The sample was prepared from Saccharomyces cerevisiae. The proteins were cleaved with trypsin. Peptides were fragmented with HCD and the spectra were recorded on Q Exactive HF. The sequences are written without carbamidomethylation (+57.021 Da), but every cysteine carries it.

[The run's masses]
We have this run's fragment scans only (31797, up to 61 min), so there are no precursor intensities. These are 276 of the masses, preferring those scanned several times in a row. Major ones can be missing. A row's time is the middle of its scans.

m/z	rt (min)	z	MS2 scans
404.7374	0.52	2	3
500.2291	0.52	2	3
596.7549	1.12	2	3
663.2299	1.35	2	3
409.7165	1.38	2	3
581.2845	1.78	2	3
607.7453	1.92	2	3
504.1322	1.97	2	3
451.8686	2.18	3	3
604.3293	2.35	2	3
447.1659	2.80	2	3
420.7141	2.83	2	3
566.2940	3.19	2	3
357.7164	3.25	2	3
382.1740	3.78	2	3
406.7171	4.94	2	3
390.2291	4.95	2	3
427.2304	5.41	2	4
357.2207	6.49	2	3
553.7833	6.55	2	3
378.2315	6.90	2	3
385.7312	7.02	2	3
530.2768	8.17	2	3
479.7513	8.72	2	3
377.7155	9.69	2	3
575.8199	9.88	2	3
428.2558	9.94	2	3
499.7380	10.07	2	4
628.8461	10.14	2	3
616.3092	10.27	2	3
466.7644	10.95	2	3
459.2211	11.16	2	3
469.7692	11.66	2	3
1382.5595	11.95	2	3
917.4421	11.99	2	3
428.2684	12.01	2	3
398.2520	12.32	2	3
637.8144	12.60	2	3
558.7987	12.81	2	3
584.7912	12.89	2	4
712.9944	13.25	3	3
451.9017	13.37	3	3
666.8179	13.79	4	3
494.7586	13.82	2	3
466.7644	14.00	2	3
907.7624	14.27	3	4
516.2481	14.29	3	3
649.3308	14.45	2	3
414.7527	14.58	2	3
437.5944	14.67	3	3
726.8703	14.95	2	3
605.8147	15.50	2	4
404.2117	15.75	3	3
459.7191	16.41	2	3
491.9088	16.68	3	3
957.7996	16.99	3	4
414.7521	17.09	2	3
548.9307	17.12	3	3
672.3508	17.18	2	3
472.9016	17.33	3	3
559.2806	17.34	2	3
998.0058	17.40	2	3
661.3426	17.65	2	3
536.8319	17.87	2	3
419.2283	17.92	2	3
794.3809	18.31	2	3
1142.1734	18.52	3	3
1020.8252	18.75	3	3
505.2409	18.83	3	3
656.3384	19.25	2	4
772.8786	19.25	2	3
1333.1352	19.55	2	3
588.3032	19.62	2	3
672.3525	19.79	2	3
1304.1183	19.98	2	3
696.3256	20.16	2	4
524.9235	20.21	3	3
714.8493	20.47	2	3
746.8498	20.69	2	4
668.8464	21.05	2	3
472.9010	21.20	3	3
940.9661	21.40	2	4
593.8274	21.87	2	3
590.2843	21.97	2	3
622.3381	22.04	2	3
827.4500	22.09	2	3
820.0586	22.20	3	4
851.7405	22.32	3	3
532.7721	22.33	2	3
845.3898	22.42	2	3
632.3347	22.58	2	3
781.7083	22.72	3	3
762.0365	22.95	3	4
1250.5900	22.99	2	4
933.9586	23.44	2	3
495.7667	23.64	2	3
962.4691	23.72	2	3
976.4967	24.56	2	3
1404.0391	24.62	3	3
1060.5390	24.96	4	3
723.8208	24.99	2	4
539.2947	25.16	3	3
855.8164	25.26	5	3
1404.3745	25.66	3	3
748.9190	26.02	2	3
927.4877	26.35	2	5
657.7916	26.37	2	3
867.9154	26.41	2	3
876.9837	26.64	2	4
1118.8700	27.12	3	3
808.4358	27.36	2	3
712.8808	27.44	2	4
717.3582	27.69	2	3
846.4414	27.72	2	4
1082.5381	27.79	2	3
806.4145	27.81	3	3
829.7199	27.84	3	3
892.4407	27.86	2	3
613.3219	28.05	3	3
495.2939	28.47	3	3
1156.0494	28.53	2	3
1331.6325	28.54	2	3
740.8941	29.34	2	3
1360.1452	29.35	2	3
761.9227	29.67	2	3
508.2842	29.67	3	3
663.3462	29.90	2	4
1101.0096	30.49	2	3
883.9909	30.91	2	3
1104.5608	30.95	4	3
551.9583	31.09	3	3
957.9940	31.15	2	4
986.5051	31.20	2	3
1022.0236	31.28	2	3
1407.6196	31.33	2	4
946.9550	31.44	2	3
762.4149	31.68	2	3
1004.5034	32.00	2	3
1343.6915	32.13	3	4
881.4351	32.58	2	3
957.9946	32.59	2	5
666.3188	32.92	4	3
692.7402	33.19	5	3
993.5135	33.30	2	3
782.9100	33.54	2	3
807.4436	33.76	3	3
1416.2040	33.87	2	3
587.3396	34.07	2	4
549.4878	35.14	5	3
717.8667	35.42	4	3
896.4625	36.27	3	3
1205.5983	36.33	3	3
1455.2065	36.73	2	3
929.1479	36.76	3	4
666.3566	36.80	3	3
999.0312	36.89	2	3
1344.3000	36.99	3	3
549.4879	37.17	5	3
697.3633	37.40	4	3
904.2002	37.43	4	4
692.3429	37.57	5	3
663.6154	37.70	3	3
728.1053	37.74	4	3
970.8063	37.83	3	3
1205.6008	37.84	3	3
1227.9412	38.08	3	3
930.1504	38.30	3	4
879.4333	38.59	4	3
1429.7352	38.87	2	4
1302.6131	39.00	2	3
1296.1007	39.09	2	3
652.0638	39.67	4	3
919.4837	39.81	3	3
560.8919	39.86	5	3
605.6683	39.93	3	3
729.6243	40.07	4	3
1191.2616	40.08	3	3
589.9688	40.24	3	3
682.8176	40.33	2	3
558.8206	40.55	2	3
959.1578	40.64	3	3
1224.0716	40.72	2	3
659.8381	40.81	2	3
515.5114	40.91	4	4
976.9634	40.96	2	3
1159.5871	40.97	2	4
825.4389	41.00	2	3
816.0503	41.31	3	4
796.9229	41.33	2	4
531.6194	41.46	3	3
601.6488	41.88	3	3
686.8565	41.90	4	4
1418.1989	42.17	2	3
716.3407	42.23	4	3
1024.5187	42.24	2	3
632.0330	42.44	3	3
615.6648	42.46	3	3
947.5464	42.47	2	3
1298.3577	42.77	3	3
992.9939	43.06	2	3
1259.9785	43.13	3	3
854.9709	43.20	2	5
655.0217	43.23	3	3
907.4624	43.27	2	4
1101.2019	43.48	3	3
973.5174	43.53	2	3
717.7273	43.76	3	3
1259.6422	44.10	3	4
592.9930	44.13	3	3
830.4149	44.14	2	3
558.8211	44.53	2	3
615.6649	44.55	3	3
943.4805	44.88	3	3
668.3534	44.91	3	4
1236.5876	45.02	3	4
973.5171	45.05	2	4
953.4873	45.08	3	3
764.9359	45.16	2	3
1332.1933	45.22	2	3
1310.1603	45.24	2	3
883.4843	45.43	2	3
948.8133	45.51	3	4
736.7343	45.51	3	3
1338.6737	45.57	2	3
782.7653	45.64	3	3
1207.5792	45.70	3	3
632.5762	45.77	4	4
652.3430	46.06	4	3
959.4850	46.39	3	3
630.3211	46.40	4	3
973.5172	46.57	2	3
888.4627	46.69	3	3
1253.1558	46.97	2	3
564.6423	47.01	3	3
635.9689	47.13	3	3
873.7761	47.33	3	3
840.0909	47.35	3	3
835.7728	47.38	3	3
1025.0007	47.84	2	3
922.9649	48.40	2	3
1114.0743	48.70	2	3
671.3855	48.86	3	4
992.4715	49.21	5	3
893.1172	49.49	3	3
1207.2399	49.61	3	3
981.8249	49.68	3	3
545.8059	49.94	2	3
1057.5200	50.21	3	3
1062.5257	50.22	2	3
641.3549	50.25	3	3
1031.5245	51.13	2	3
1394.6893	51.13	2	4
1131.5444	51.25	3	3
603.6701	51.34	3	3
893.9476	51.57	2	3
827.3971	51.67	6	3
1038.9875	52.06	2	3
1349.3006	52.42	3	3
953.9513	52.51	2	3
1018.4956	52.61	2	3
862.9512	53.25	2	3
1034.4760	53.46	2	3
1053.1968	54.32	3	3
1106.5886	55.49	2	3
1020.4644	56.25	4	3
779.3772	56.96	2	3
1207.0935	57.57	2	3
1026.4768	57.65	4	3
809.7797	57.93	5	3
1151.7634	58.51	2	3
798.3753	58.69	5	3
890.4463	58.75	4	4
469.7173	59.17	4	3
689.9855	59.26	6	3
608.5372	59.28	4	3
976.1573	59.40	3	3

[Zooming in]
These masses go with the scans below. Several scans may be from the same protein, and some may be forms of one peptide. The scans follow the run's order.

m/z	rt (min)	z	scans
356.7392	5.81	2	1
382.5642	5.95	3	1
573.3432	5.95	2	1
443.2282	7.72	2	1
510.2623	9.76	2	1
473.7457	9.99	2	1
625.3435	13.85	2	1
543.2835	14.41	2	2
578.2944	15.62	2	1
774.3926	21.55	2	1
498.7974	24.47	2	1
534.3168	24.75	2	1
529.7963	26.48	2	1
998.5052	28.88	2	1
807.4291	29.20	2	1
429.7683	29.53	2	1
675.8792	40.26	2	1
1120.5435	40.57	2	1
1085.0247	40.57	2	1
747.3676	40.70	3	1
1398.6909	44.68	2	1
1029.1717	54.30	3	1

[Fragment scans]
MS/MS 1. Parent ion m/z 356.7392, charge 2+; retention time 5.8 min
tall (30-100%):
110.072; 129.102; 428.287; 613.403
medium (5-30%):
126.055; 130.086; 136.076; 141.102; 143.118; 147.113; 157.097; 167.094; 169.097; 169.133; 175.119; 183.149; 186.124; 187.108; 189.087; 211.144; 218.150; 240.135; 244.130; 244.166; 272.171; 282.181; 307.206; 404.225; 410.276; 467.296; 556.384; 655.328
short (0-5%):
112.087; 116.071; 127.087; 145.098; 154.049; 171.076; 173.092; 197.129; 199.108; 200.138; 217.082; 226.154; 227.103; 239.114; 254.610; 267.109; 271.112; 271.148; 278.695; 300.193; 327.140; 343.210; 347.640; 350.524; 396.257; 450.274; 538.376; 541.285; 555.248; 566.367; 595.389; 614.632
Ions assigned:
147.113 y1
218.150 y2
428.287 y4
556.384 y5
278.695 y5^2
613.403 y6
307.206 y6^2
157.097 b2
566.367 b6
130.086 y1-NH3
200.138 y2-H2O
410.276 y4-H2O
129.102 a2
183.149 internal PI-CO
186.124 internal GK
211.144 internal PI
226.154 internal KP
282.181 internal PIA
Proposed peptide: VGKPIAK
ID confidence: 0.98
Lower-ranked matches: none close

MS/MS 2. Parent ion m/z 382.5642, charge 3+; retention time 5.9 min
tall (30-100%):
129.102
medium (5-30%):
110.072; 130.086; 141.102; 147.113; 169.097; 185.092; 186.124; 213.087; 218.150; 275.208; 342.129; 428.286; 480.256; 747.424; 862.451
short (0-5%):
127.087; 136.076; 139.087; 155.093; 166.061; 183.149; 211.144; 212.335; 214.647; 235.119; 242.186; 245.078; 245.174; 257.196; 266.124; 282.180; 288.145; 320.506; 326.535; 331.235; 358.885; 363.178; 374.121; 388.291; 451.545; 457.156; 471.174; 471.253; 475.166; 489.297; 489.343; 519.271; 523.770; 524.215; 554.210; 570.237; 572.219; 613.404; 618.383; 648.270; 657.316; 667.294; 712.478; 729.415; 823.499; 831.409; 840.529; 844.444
Compared with scan 1, this peptide measures about 433.21 Da heavier. Shared peaks include that scan's y1, y2, y4 and y6.
Ions assigned:
147.113 y1
218.150 y2
331.235 y3
428.286 y4
214.647 y4^2
613.404 y6
840.529 y8
489.297 y9^2
326.535 y9^3
358.885 y10^3
169.097 b2
129.102 y1-H2O
130.086 y1-NH3
823.499 y8-NH3
288.145 b3-H2O
141.102 a2
282.180 internal PIA
363.178 internal PHQ
519.271 internal PHQVG
110.072 imm H
Proposed peptide: APHQVGKPIAK
ID confidence: 0.99
Lower-ranked matches: none close

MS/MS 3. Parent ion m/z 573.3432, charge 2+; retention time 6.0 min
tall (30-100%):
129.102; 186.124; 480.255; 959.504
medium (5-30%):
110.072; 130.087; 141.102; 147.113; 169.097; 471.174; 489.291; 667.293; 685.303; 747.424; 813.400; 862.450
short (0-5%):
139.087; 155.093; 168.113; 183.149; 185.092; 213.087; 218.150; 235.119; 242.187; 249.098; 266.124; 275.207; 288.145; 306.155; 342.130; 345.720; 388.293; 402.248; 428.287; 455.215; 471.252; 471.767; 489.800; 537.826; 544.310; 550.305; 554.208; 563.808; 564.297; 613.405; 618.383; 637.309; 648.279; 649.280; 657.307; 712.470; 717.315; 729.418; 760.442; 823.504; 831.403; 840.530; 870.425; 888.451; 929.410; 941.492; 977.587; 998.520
The same neutral mass as scan 2, in a different charge state and at about the same time. The peaks in common include scan 2's b2, y1, y2, y4, y6 and y8.
Ions assigned:
147.113 y1
218.150 y2
428.287 y4
613.405 y6
712.470 y7
840.530 y8
977.587 y9
537.826 y10^2
169.097 b2
306.155 b3
129.102 y1-H2O
130.087 y1-NH3
823.504 y8-NH3
288.145 b3-H2O
141.102 a2
110.072 imm H
Proposed peptide: APHQVGKPIAK
ID confidence: 0.99
Lower-ranked matches: none close

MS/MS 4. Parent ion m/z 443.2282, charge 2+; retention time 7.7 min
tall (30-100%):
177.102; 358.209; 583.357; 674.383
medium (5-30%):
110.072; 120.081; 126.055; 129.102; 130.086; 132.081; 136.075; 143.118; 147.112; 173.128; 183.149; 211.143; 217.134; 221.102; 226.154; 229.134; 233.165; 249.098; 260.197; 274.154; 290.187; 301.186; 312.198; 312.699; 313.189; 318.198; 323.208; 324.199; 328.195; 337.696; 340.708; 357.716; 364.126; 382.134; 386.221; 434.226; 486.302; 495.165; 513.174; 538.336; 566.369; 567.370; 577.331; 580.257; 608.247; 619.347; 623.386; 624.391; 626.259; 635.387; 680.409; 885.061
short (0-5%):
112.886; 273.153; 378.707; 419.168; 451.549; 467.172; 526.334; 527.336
Ions assigned:
147.112 y1
260.197 y2
619.347 y5
378.707 y6^2
382.134 b3
513.174 b4
626.259 b5
129.102 y1-H2O
130.086 y1-NH3
249.098 b2-H2O
364.126 b3-H2O
495.165 b4-H2O
608.247 b5-H2O
434.226 prec-H2O^2
110.072 imm H
Proposed peptide: EHDMIIK
ID confidence: 0.99
Lower-ranked matches: none close

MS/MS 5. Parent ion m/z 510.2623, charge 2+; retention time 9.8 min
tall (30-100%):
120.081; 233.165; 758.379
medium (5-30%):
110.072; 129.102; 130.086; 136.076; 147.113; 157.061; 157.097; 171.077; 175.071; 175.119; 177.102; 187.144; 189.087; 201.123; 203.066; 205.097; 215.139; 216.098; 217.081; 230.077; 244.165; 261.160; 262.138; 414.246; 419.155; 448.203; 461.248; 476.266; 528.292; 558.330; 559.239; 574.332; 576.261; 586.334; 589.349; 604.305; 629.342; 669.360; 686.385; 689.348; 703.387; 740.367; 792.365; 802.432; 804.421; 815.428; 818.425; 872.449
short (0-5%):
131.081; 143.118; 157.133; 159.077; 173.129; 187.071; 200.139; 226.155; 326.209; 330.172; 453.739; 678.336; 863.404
Ions assigned:
147.113 y1
244.165 y2
558.330 y5
686.385 y6
815.428 y7
872.449 y8
205.097 b2
129.102 y1-H2O
130.086 y1-NH3
226.155 y2-H2O
669.360 y6-NH3
177.102 a2
120.081 imm F
Proposed peptide: FGEQSNLPK
ID confidence: 0.99
Lower-ranked matches: none close

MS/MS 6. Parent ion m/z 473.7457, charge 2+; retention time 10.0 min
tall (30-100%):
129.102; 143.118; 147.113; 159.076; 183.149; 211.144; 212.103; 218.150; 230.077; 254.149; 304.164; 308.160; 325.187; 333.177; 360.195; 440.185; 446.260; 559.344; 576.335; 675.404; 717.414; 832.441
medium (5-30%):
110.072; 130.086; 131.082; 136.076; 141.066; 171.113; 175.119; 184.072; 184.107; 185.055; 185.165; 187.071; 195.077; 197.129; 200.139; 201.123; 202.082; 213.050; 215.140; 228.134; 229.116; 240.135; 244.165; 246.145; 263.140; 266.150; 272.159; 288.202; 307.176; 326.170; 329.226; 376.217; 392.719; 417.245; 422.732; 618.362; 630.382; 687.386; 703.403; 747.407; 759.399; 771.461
Ions assigned:
147.113 y1
218.150 y2
333.177 y3
446.260 y4
559.344 y5
630.382 y6
717.414 y7
832.441 y8
230.077 b2
129.102 y1-H2O
130.086 y1-NH3
200.139 y2-H2O
201.123 y2-NH3
213.050 b2-NH3
202.082 a2
254.149 internal SAL-H2O
272.159 internal SAL
Proposed peptide: NDSALLDAK
ID confidence: 0.99
Lower-ranked matches: none close

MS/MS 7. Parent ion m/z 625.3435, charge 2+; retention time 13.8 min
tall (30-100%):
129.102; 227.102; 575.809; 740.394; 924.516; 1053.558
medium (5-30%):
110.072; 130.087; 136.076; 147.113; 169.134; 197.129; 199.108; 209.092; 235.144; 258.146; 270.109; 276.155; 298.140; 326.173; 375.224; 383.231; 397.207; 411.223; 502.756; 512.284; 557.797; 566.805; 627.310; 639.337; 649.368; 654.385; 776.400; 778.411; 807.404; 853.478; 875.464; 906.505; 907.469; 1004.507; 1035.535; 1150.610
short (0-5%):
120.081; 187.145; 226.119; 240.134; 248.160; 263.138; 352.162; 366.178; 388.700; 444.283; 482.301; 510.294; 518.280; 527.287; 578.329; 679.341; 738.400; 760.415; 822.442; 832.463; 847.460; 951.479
Ions assigned:
147.113 y1
276.155 y2
375.224 y3
512.284 y4
627.310 y5
740.394 y6
853.478 y7
924.516 y8
1053.558 y9
527.287 y9^2
1150.610 y10
575.809 y10^2
197.129 b2
326.173 b3
397.207 b4
510.294 b5
738.400 b7
875.464 b8
129.102 y1-H2O
130.087 y1-NH3
258.146 y2-H2O
906.505 y8-H2O
518.280 y9-H2O^2
566.805 y10-H2O^2
169.134 a2
482.301 a5
199.108 internal PE-CO
209.092 internal PE-H2O
227.102 internal PE
298.140 internal PEA
352.162 internal DHV
366.178 internal IDH
411.223 internal PEAL
639.337 internal PEALID
110.072 imm H
Proposed peptide: VPEALIDHVEK
ID confidence: 0.99
Lower-ranked matches: none close

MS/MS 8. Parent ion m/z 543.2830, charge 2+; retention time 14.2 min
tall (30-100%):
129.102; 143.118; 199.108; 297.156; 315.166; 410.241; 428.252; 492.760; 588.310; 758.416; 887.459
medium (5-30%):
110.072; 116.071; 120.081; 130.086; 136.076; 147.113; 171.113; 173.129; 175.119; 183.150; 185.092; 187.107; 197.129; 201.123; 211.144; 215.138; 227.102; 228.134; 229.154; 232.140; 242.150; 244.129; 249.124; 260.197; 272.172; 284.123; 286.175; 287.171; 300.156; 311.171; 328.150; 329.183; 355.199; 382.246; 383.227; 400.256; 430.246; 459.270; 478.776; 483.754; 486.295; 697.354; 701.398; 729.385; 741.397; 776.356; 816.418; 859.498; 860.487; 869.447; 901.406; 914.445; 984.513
Ions assigned:
175.119 y1
232.140 y2
459.270 y4
588.310 y5
701.398 y6
758.416 y7
887.459 y8
984.513 y9
492.760 y9^2
199.108 b2
328.150 b3
741.397 y7-NH3
869.447 y8-H2O
483.754 y9-H2O^2
171.113 a2
300.156 a3
284.123 internal PEG
Proposed peptide: TPEGLENIGR
ID confidence: 0.99
Lower-ranked matches: none close

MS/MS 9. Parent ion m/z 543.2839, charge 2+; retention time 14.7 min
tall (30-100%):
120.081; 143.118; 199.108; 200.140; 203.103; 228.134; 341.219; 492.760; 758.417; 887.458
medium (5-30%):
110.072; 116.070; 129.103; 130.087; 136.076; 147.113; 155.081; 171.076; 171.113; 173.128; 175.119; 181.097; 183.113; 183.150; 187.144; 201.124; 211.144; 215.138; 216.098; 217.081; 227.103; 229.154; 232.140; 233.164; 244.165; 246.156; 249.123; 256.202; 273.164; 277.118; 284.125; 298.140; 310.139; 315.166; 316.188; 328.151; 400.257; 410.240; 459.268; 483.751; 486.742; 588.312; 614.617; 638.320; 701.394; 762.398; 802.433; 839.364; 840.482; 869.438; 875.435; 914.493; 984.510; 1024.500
The same precursor as scan 8. Recurring here: that scan's y2, y4, y5, y6, y7, y8, y9 and y9^2.
Ions assigned:
175.119 y1
232.140 y2
459.268 y4
588.312 y5
701.394 y6
758.417 y7
887.458 y8
984.510 y9
492.760 y9^2
199.108 b2
328.151 b3
483.751 y9-H2O^2
181.097 b2-H2O
310.139 b3-H2O
171.113 a2
284.125 internal PEG
Proposed peptide: TPEGLENIGR
ID confidence: 0.99
Lower-ranked matches: none close

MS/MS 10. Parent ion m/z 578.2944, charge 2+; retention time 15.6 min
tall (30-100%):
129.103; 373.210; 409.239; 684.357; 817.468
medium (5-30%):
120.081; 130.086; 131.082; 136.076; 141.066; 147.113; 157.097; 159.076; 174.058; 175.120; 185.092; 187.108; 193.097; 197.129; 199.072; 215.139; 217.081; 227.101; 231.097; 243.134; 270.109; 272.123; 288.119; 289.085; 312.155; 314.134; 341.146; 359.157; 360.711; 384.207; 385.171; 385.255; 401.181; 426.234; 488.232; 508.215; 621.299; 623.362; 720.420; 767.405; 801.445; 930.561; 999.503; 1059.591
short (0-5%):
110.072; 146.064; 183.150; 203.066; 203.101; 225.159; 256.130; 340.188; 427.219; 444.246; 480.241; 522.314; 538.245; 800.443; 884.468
Ions assigned:
147.113 y1
373.210 y3
488.232 y4
684.357 y6
884.468 y8
999.503 y9
157.097 b2
272.123 b3
359.157 b4
130.086 y1-NH3
341.146 b4-H2O
129.103 a2
312.155 internal PVD
Proposed peptide: GVDSIPVDPEK
ID confidence: 0.90
Lower-ranked matches: none close

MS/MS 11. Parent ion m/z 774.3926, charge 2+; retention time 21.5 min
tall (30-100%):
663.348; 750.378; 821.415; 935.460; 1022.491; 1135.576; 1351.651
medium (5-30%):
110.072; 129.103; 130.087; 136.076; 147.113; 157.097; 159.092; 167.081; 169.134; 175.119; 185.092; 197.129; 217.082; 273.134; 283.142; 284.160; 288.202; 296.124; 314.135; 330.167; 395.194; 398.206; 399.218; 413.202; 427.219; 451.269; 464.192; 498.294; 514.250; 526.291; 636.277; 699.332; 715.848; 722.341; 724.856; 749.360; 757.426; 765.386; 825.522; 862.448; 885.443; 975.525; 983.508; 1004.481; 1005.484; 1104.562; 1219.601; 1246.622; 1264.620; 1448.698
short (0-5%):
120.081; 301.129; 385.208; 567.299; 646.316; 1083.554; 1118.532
Ions assigned:
175.119 y1
288.202 y2
451.269 y3
663.348 y5
750.378 y6
821.415 y7
935.460 y8
1022.491 y9
1135.576 y10
1264.620 y11
1351.651 y12
1448.698 y13
724.856 y13^2
197.129 b2
284.160 b3
413.202 b4
526.291 b5
646.316 y5-NH3
1004.481 y9-H2O
715.848 y13-H2O^2
395.194 b4-H2O
169.134 a2
385.208 a4
498.294 a5
765.386 prec-H2O^2
157.097 internal PS-CO
167.081 internal PS-H2O
185.092 internal PS
217.082 internal SE
296.124 internal PSE-H2O
314.135 internal PSE
330.167 internal SEL
427.219 internal PSEL
514.250 internal PSELS
136.076 imm Y
Proposed peptide: VPSELSNASPDYIR
ID confidence: 0.90
Lower-ranked matches: none close

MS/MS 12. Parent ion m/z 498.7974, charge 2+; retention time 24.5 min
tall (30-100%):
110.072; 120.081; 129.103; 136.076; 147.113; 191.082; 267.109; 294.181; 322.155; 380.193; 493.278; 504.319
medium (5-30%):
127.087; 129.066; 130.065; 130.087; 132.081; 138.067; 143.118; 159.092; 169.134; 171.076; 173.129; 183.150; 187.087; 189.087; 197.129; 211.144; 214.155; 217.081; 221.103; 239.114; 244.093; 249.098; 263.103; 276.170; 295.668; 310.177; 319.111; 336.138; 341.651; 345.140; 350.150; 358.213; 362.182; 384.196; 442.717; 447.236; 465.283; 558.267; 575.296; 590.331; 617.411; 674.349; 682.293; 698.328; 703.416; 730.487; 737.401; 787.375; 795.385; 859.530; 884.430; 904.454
Ions assigned:
147.113 y1
294.181 y2
504.319 y4
730.487 y6
859.530 y7
267.109 b2
380.193 b3
493.278 b4
590.331 b5
295.668 b5^2
703.416 b6
129.103 y1-H2O
130.087 y1-NH3
276.170 y2-H2O
249.098 b2-H2O
362.182 b3-H2O
239.114 a2
465.283 a4
183.150 internal IP-CO
211.144 internal IP
358.213 internal PLF
110.072 imm H
120.081 imm F
Proposed peptide: HELIPLFK
ID confidence: 0.99
Lower-ranked matches: none close

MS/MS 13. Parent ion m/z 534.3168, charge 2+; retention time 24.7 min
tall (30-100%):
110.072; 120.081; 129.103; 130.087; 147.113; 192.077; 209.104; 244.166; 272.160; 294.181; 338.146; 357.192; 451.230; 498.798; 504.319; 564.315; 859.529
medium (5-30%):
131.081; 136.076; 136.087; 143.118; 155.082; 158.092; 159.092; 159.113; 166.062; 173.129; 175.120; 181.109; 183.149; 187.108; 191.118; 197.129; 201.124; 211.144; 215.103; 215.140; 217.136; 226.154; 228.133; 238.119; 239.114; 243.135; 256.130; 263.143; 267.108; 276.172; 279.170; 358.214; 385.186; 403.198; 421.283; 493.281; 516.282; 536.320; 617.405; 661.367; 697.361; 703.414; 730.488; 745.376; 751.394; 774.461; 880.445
Compared with scan 12, the neutral mass is about 71.04 Da heavier. Shared peaks include scan 12's y1, y2, y4, y6 and y7. Moved by the same mass: that scan's b2 to 338.146 (b3 here), b3 to 451.230 (b4 here), b4 to 564.315 (b5 here), b5 to 661.367 (b6 here).
Ions assigned:
147.113 y1
294.181 y2
504.319 y4
617.405 y5
730.488 y6
859.529 y7
498.798 y8^2
209.104 b2
338.146 b3
451.230 b4
564.315 b5
661.367 b6
129.103 y1-H2O
130.087 y1-NH3
276.172 y2-H2O
181.109 a2
536.320 a5
183.149 internal IP-CO
211.144 internal IP
215.140 internal EL-CO
239.114 internal HE-CO
243.135 internal EL
267.108 internal HE
358.214 internal PLF
493.281 internal HELI
110.072 imm H
120.081 imm F
Proposed peptide: AHELIPLFK
ID confidence: 0.99
Lower-ranked matches: none close

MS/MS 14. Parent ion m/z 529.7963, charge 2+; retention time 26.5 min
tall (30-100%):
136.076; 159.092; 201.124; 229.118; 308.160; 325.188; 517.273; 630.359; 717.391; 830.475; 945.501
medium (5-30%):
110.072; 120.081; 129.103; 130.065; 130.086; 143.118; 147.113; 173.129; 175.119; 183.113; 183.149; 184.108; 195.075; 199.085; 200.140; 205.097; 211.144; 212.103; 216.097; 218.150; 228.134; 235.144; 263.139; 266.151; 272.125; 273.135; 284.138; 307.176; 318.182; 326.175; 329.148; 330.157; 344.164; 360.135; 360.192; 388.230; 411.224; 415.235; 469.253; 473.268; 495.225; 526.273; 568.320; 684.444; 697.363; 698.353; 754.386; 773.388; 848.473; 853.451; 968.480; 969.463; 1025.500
Ions assigned:
175.119 y1
388.230 y3
517.273 y4
630.359 y5
717.391 y6
830.475 y7
945.501 y8
229.118 b2
411.224 b4-H2O
201.124 a2
Proposed peptide: LDLSIENVR
ID confidence: 0.99
Lower-ranked matches: none close

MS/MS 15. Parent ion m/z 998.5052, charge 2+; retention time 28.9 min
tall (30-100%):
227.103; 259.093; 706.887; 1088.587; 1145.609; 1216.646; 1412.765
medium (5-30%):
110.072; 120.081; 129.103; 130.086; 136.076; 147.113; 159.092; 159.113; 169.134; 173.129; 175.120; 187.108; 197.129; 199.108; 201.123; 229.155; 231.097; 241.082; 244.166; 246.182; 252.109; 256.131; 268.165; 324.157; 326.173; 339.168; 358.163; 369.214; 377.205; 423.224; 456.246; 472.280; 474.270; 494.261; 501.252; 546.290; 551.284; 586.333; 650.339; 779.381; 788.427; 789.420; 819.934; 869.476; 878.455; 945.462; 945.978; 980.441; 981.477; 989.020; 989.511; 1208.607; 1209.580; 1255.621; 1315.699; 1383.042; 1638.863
Ions assigned:
147.113 y1
377.205 y3
650.339 y6
779.381 y7
878.455 y8
1088.587 y10
1145.609 y11
1216.646 y12
1412.765 y14
706.887 y14^2
1638.863 y16
819.934 y16^2
869.476 y17^2
259.093 b2
358.163 b3
129.103 y1-H2O
130.086 y1-NH3
241.082 b2-H2O
231.097 a2
989.511 prec-H2O^2
159.113 internal SV-CO
169.134 internal VP-CO
173.129 internal VT-CO
187.108 internal SV
197.129 internal VP
199.108 internal PE-CO
201.123 internal VT
227.103 internal PE
268.165 internal PVA
324.157 internal PEP
326.173 internal EVP
423.224 internal VPEP
494.261 internal PEPVA
551.284 internal PEPVAG
Proposed peptide: EEVPEPVAGPIVESSVTEK
ID confidence: 0.99
Lower-ranked matches: none close

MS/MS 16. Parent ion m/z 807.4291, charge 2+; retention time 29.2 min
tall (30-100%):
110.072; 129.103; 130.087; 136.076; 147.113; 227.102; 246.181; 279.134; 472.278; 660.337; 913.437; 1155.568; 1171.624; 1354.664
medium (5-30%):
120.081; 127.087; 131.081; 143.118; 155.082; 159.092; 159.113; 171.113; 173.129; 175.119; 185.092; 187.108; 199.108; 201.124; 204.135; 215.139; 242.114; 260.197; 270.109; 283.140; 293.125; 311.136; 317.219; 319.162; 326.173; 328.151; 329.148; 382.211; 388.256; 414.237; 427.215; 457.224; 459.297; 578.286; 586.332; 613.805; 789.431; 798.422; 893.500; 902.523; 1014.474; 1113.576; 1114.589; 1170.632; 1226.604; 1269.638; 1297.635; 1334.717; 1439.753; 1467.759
Ions assigned:
147.113 y1
260.197 y2
317.219 y3
388.256 y4
459.297 y5
913.437 b8
457.224 b8^2
1155.568 b10
578.286 b10^2
1226.604 b11
613.805 b11^2
1297.635 b12
1354.664 b13
1467.759 b14
129.103 y1-H2O
130.087 y1-NH3
1269.638 a12
1439.753 a14
329.148 internal VND
Proposed peptide: ALRDEVNDLEAAGIK
ID confidence: 0.99
Lower-ranked matches: none close

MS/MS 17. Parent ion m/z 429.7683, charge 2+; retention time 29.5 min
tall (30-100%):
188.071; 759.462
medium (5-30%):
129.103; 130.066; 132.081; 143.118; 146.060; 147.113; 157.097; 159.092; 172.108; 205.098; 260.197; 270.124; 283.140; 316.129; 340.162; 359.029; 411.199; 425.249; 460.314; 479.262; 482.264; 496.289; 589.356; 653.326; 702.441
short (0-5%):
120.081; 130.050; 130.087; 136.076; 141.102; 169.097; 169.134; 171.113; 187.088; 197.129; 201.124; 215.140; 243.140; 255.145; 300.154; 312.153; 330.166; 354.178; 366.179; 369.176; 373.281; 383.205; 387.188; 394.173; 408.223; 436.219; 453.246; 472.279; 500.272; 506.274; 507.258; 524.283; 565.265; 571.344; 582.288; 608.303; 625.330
Ions assigned:
147.113 y1
260.197 y2
373.281 y3
460.314 y4
589.356 y5
702.441 y6
759.462 y7
157.097 b2
130.087 y1-NH3
571.344 y5-H2O
129.103 a2
300.154 internal GLE
312.153 internal LES-H2O
330.166 internal LES
387.188 internal GLES
Proposed peptide: VGLESLLK
ID confidence: 0.99
Lower-ranked matches: none close

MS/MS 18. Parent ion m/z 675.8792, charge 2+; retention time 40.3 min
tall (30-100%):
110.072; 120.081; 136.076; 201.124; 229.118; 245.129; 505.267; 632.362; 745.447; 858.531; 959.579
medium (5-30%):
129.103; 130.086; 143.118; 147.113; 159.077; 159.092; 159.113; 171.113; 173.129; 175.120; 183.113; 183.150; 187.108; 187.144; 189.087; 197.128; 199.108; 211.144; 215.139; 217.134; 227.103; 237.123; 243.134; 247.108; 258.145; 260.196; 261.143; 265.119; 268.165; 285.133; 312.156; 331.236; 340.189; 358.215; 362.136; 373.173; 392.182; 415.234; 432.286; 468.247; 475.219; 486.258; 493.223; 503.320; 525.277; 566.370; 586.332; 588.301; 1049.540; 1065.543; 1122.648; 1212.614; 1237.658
Ions assigned:
147.113 y1
260.196 y2
331.236 y3
432.286 y4
503.320 y5
632.362 y6
745.447 y7
858.531 y8
959.579 y9
1122.648 y10
1237.658 y11
229.118 b2
392.182 b3
129.103 y1-H2O
130.086 y1-NH3
475.219 b4-H2O
588.301 b5-H2O
201.124 a2
187.144 internal TI-CO
197.128 internal TI-H2O
215.139 internal TI
237.123 internal YT-CO
243.134 internal IE
247.108 internal YT-H2O
265.119 internal YT
373.173 internal EATA
136.076 imm Y
Proposed peptide: LDYTIIEATAIK
ID confidence: 0.99
Lower-ranked matches: none close

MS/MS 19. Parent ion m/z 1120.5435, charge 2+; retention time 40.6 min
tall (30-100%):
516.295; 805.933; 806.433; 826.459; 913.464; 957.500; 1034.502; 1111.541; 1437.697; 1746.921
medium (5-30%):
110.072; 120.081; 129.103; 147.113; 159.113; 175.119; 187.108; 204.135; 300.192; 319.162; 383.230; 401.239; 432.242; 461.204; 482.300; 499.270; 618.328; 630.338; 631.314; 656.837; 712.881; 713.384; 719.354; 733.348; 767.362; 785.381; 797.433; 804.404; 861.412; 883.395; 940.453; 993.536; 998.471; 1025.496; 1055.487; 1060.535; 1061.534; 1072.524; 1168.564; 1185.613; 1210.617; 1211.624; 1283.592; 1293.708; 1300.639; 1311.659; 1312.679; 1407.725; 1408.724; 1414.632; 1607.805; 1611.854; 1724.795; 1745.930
Ions assigned:
175.119 y1
516.295 y4
630.338 y5
826.459 y7
957.500 y8
1072.524 y9
1185.613 y10
1300.639 y11
1437.697 y12
719.354 y12^2
1607.805 y14
804.404 y14^2
1034.502 y18^2
940.453 b9
1055.487 b10
1168.564 b11
1283.592 b12
1414.632 b13
1724.795 b16
499.270 y4-NH3
1025.496 y18-H2O^2
785.381 b8-H2O
1111.541 prec-H2O^2
461.204 internal PSFE
631.314 internal PSFEGI
110.072 imm H
120.081 imm F
Proposed peptide: ATPSFEGIHDIDMPVNPPFR
ID confidence: 0.99
Lower-ranked matches: none close

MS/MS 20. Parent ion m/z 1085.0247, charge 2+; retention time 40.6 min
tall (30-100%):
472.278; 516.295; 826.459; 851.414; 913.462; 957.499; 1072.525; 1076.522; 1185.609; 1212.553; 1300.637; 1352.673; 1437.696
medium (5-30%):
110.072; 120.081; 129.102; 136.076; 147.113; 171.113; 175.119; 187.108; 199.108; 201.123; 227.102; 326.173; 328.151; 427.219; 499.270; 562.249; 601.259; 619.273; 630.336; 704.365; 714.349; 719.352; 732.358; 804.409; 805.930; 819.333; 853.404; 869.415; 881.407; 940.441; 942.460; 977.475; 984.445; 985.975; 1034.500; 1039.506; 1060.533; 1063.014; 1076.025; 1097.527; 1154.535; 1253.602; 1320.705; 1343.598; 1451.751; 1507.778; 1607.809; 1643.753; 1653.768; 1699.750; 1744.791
Relative to scan 19, the neutral mass is about 71.04 Da lighter. Shared peaks include scan 19's y9, y10, y11, y12, y12^2, y14, y14^2 and y18^2. Shifted by that mass: scan 19's b9 to 869.415 (b8 here), b10 to 984.445 (b9 here), b11 to 1097.527 (b10 here), b12 to 1212.553 (b11 here), b13 to 1343.598 (b12 here).
Ions assigned:
175.119 y1
516.295 y4
630.336 y5
826.459 y7
957.499 y8
1072.525 y9
1185.609 y10
1300.637 y11
1437.696 y12
719.352 y12^2
1607.809 y14
804.409 y14^2
942.460 y16^2
985.975 y17^2
1034.500 y18^2
199.108 b2
562.249 b5
619.273 b6
732.358 b7
869.415 b8
984.445 b9
1097.527 b10
1212.553 b11
1343.598 b12
1653.768 b15
499.270 y4-NH3
601.259 b6-H2O
714.349 b7-H2O
171.113 a2
704.365 a7
1076.025 prec-H2O^2
1076.522 prec-NH3^2
110.072 imm H
120.081 imm F
Proposed peptide: TPSFEGIHDIDMPVNPPFR
ID confidence: 0.99
Lower-ranked matches: none close

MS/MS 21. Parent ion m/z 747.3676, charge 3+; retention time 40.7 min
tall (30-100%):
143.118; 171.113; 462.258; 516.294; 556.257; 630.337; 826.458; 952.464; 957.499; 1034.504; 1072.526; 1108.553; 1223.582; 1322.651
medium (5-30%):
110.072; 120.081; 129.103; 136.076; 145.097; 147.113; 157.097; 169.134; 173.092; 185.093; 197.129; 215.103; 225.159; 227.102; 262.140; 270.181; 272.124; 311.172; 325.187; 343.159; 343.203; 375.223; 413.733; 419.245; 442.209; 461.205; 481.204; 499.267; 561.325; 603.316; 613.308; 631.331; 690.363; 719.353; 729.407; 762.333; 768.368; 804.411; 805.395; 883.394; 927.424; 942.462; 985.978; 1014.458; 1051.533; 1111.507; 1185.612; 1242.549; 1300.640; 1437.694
The same neutral mass as scan 19, at another charge and at about the same time. Shared peaks include scan 19's y8, y9, y10, y11, y12, y12^2, y14^2 and y18^2.
Ions assigned:
419.245 y3
516.294 y4
630.337 y5
729.407 y6
826.458 y7
413.733 y7^2
957.499 y8
1072.526 y9
1185.612 y10
1300.640 y11
1437.694 y12
719.353 y12^2
804.411 y14^2
942.462 y16^2
985.978 y17^2
1034.504 y18^2
173.092 b2
499.267 y4-NH3
613.308 y5-NH3
145.097 a2
311.172 internal PVN
461.205 internal PSFE
481.204 internal HDID
110.072 imm H
120.081 imm F
Proposed peptide: ATPSFEGIHDIDMPVNPPFR
ID confidence: 0.99
Lower-ranked matches: none close

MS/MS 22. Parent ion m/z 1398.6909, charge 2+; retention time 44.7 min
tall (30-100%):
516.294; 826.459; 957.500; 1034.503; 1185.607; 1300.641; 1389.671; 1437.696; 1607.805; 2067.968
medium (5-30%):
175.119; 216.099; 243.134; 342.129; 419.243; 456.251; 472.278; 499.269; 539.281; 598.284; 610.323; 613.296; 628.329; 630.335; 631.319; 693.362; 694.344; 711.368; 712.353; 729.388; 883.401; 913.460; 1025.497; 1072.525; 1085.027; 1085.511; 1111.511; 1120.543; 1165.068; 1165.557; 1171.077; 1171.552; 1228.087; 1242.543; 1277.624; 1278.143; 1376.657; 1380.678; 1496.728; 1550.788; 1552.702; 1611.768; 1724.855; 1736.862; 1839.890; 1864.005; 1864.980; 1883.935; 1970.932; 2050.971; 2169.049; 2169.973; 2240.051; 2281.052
Relative to scan 21, this peptide measures about 556.29 Da heavier. Recurring here: scan 21's y4, y5, y7, y8, y9, y10, y11 and y12. Shifted by that mass: that scan's b2 to 729.388 (b7 here).
Ions assigned:
175.119 y1
419.243 y3
516.294 y4
630.335 y5
826.459 y7
957.500 y8
1072.525 y9
1185.607 y10
1300.641 y11
1437.696 y12
1550.788 y13
1607.805 y14
1736.862 y15
1883.935 y16
2169.049 y19
1085.027 y19^2
2240.051 y20
1120.543 y20^2
1171.077 y21^2
1228.087 y22^2
1277.624 y23^2
243.134 b2
456.251 b4
628.329 b6
729.388 b7
913.460 b9
1496.728 b14
1611.768 b15
1724.855 b16
1839.890 b17
1970.932 b18
2067.968 b19
1034.503 b19^2
2281.052 b21
499.269 y4-NH3
539.281 b5-H2O
610.323 b6-H2O
711.368 b7-H2O
712.353 b7-NH3
1171.552 b11-H2O
2050.971 b19-NH3
1025.497 b19-H2O^2
1389.671 prec-H2O^2
216.099 internal NT
Proposed peptide: IEVNTATPSFEGIHDIDMPVNPPFR
ID confidence: 0.99
Lower-ranked matches: none close

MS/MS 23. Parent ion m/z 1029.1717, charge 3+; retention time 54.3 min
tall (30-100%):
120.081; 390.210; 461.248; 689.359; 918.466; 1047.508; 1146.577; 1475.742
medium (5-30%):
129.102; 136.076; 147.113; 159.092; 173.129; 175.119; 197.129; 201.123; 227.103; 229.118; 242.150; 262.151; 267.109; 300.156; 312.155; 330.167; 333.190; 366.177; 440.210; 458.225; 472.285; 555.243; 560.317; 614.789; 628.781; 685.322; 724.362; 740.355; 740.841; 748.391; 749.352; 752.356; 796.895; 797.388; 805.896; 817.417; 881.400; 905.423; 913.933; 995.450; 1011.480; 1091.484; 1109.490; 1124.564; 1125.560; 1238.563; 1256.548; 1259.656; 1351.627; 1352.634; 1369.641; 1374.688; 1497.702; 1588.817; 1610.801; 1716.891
Ions assigned:
175.119 y1
262.151 y2
333.190 y3
390.210 y4
461.248 y5
560.317 y6
689.359 y7
817.417 y8
918.466 y9
1047.508 y10
1146.577 y11
1259.656 y12
1374.688 y13
1475.742 y14
1588.817 y15
1716.891 y16
267.109 b2
366.177 b3
752.356 b7
881.400 b8
995.450 b9
1109.490 b10
555.243 b10^2
1256.548 b11
628.781 b11^2
1369.641 b12
685.322 b12^2
1497.702 b13
749.352 b13^2
1610.801 b14
805.896 b14^2
913.933 b16^2
1091.484 b10-H2O
1351.627 b12-H2O
740.355 b13-H2O^2
740.841 b13-NH3^2
796.895 b14-H2O^2
797.388 b14-NH3^2
905.423 b16-NH3^2
724.362 a7
201.123 internal DL-CO
229.118 internal DL
242.150 internal LQ
300.156 internal EGI
312.155 internal ITD-H2O
330.167 internal ITD
458.225 internal QITD
120.081 imm F
1352.634 b12-H2O iso1
Proposed peptide: EHVSEGIENNFLQITDLVETQEVAGASR
ID confidence: 0.99
Lower-ranked matches: none close

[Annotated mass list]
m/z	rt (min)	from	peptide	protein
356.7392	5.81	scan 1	VGKPIAK	ACH1
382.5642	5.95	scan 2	APHQVGKPIAK	ACH1
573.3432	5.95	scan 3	APHQVGKPIAK	ACH1
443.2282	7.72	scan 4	EHDMIIK	ACH1
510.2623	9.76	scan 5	FGEQSNLPK	MET6
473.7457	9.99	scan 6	NDSALLDAK	HIS4
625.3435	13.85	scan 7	VPEALIDHVEK	ACH1
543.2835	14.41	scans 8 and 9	TPEGLENIGR	HIS4
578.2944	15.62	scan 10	GVDSIPVDPEK	ACH1
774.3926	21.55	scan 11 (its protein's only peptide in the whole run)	VPSELSNASPDYIR	SEC24 (rests on one peptide)
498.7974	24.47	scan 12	HELIPLFK	ACH1
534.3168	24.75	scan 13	AHELIPLFK	ACH1
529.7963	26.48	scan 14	LDLSIENVR	HIS4
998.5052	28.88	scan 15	EEVPEPVAGPIVESSVTEK	CRP1
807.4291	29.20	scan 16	ALRDEVNDLEAAGIK	MET6
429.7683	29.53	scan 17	VGLESLLK	HIS4
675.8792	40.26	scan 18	LDYTIIEATAIK	ACH1
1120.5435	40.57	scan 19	ATPSFEGIHDIDMPVNPPFR	ACH1
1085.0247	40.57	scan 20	TPSFEGIHDIDMPVNPPFR	ACH1
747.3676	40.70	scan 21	ATPSFEGIHDIDMPVNPPFR	ACH1
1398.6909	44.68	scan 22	IEVNTATPSFEGIHDIDMPVNPPFR	ACH1
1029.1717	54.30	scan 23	EHVSEGIENNFLQITDLVETQEVAGASR	CRP1

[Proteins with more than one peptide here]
- Scans 1, 2, 3, 4, 7, 10, 12, 13, 18, 19, 20, 21 and 22: 11 peptides of Acetyl-CoA hydrolase (ACH1, P32316). These scans cover residues 23-31, 50-60, 86-92, 94-104, 140-151, 177-201 and 214-224 of its 526 residues.
- Scans 5 and 16: 2 peptides of 5-methyltetrahydropteroyltriglutamate--homocysteine methyltransferase (MET6, P05694). These scans cover residues 238-246 and 593-607 of its 767 residues.
- Scans 6, 8, 9, 14 and 17: 4 peptides of Histidine biosynthesis trifunctional protein (HIS4, P00815). These scans cover residues 246-253, 270-278, 440-448 and 757-766 of its 799 residues.
- Scans 15 and 23: 2 peptides of Cruciform DNA-recognizing protein 1 (CRP1, P38845). These scans cover residues 77-104 and 252-270 of its 465 residues.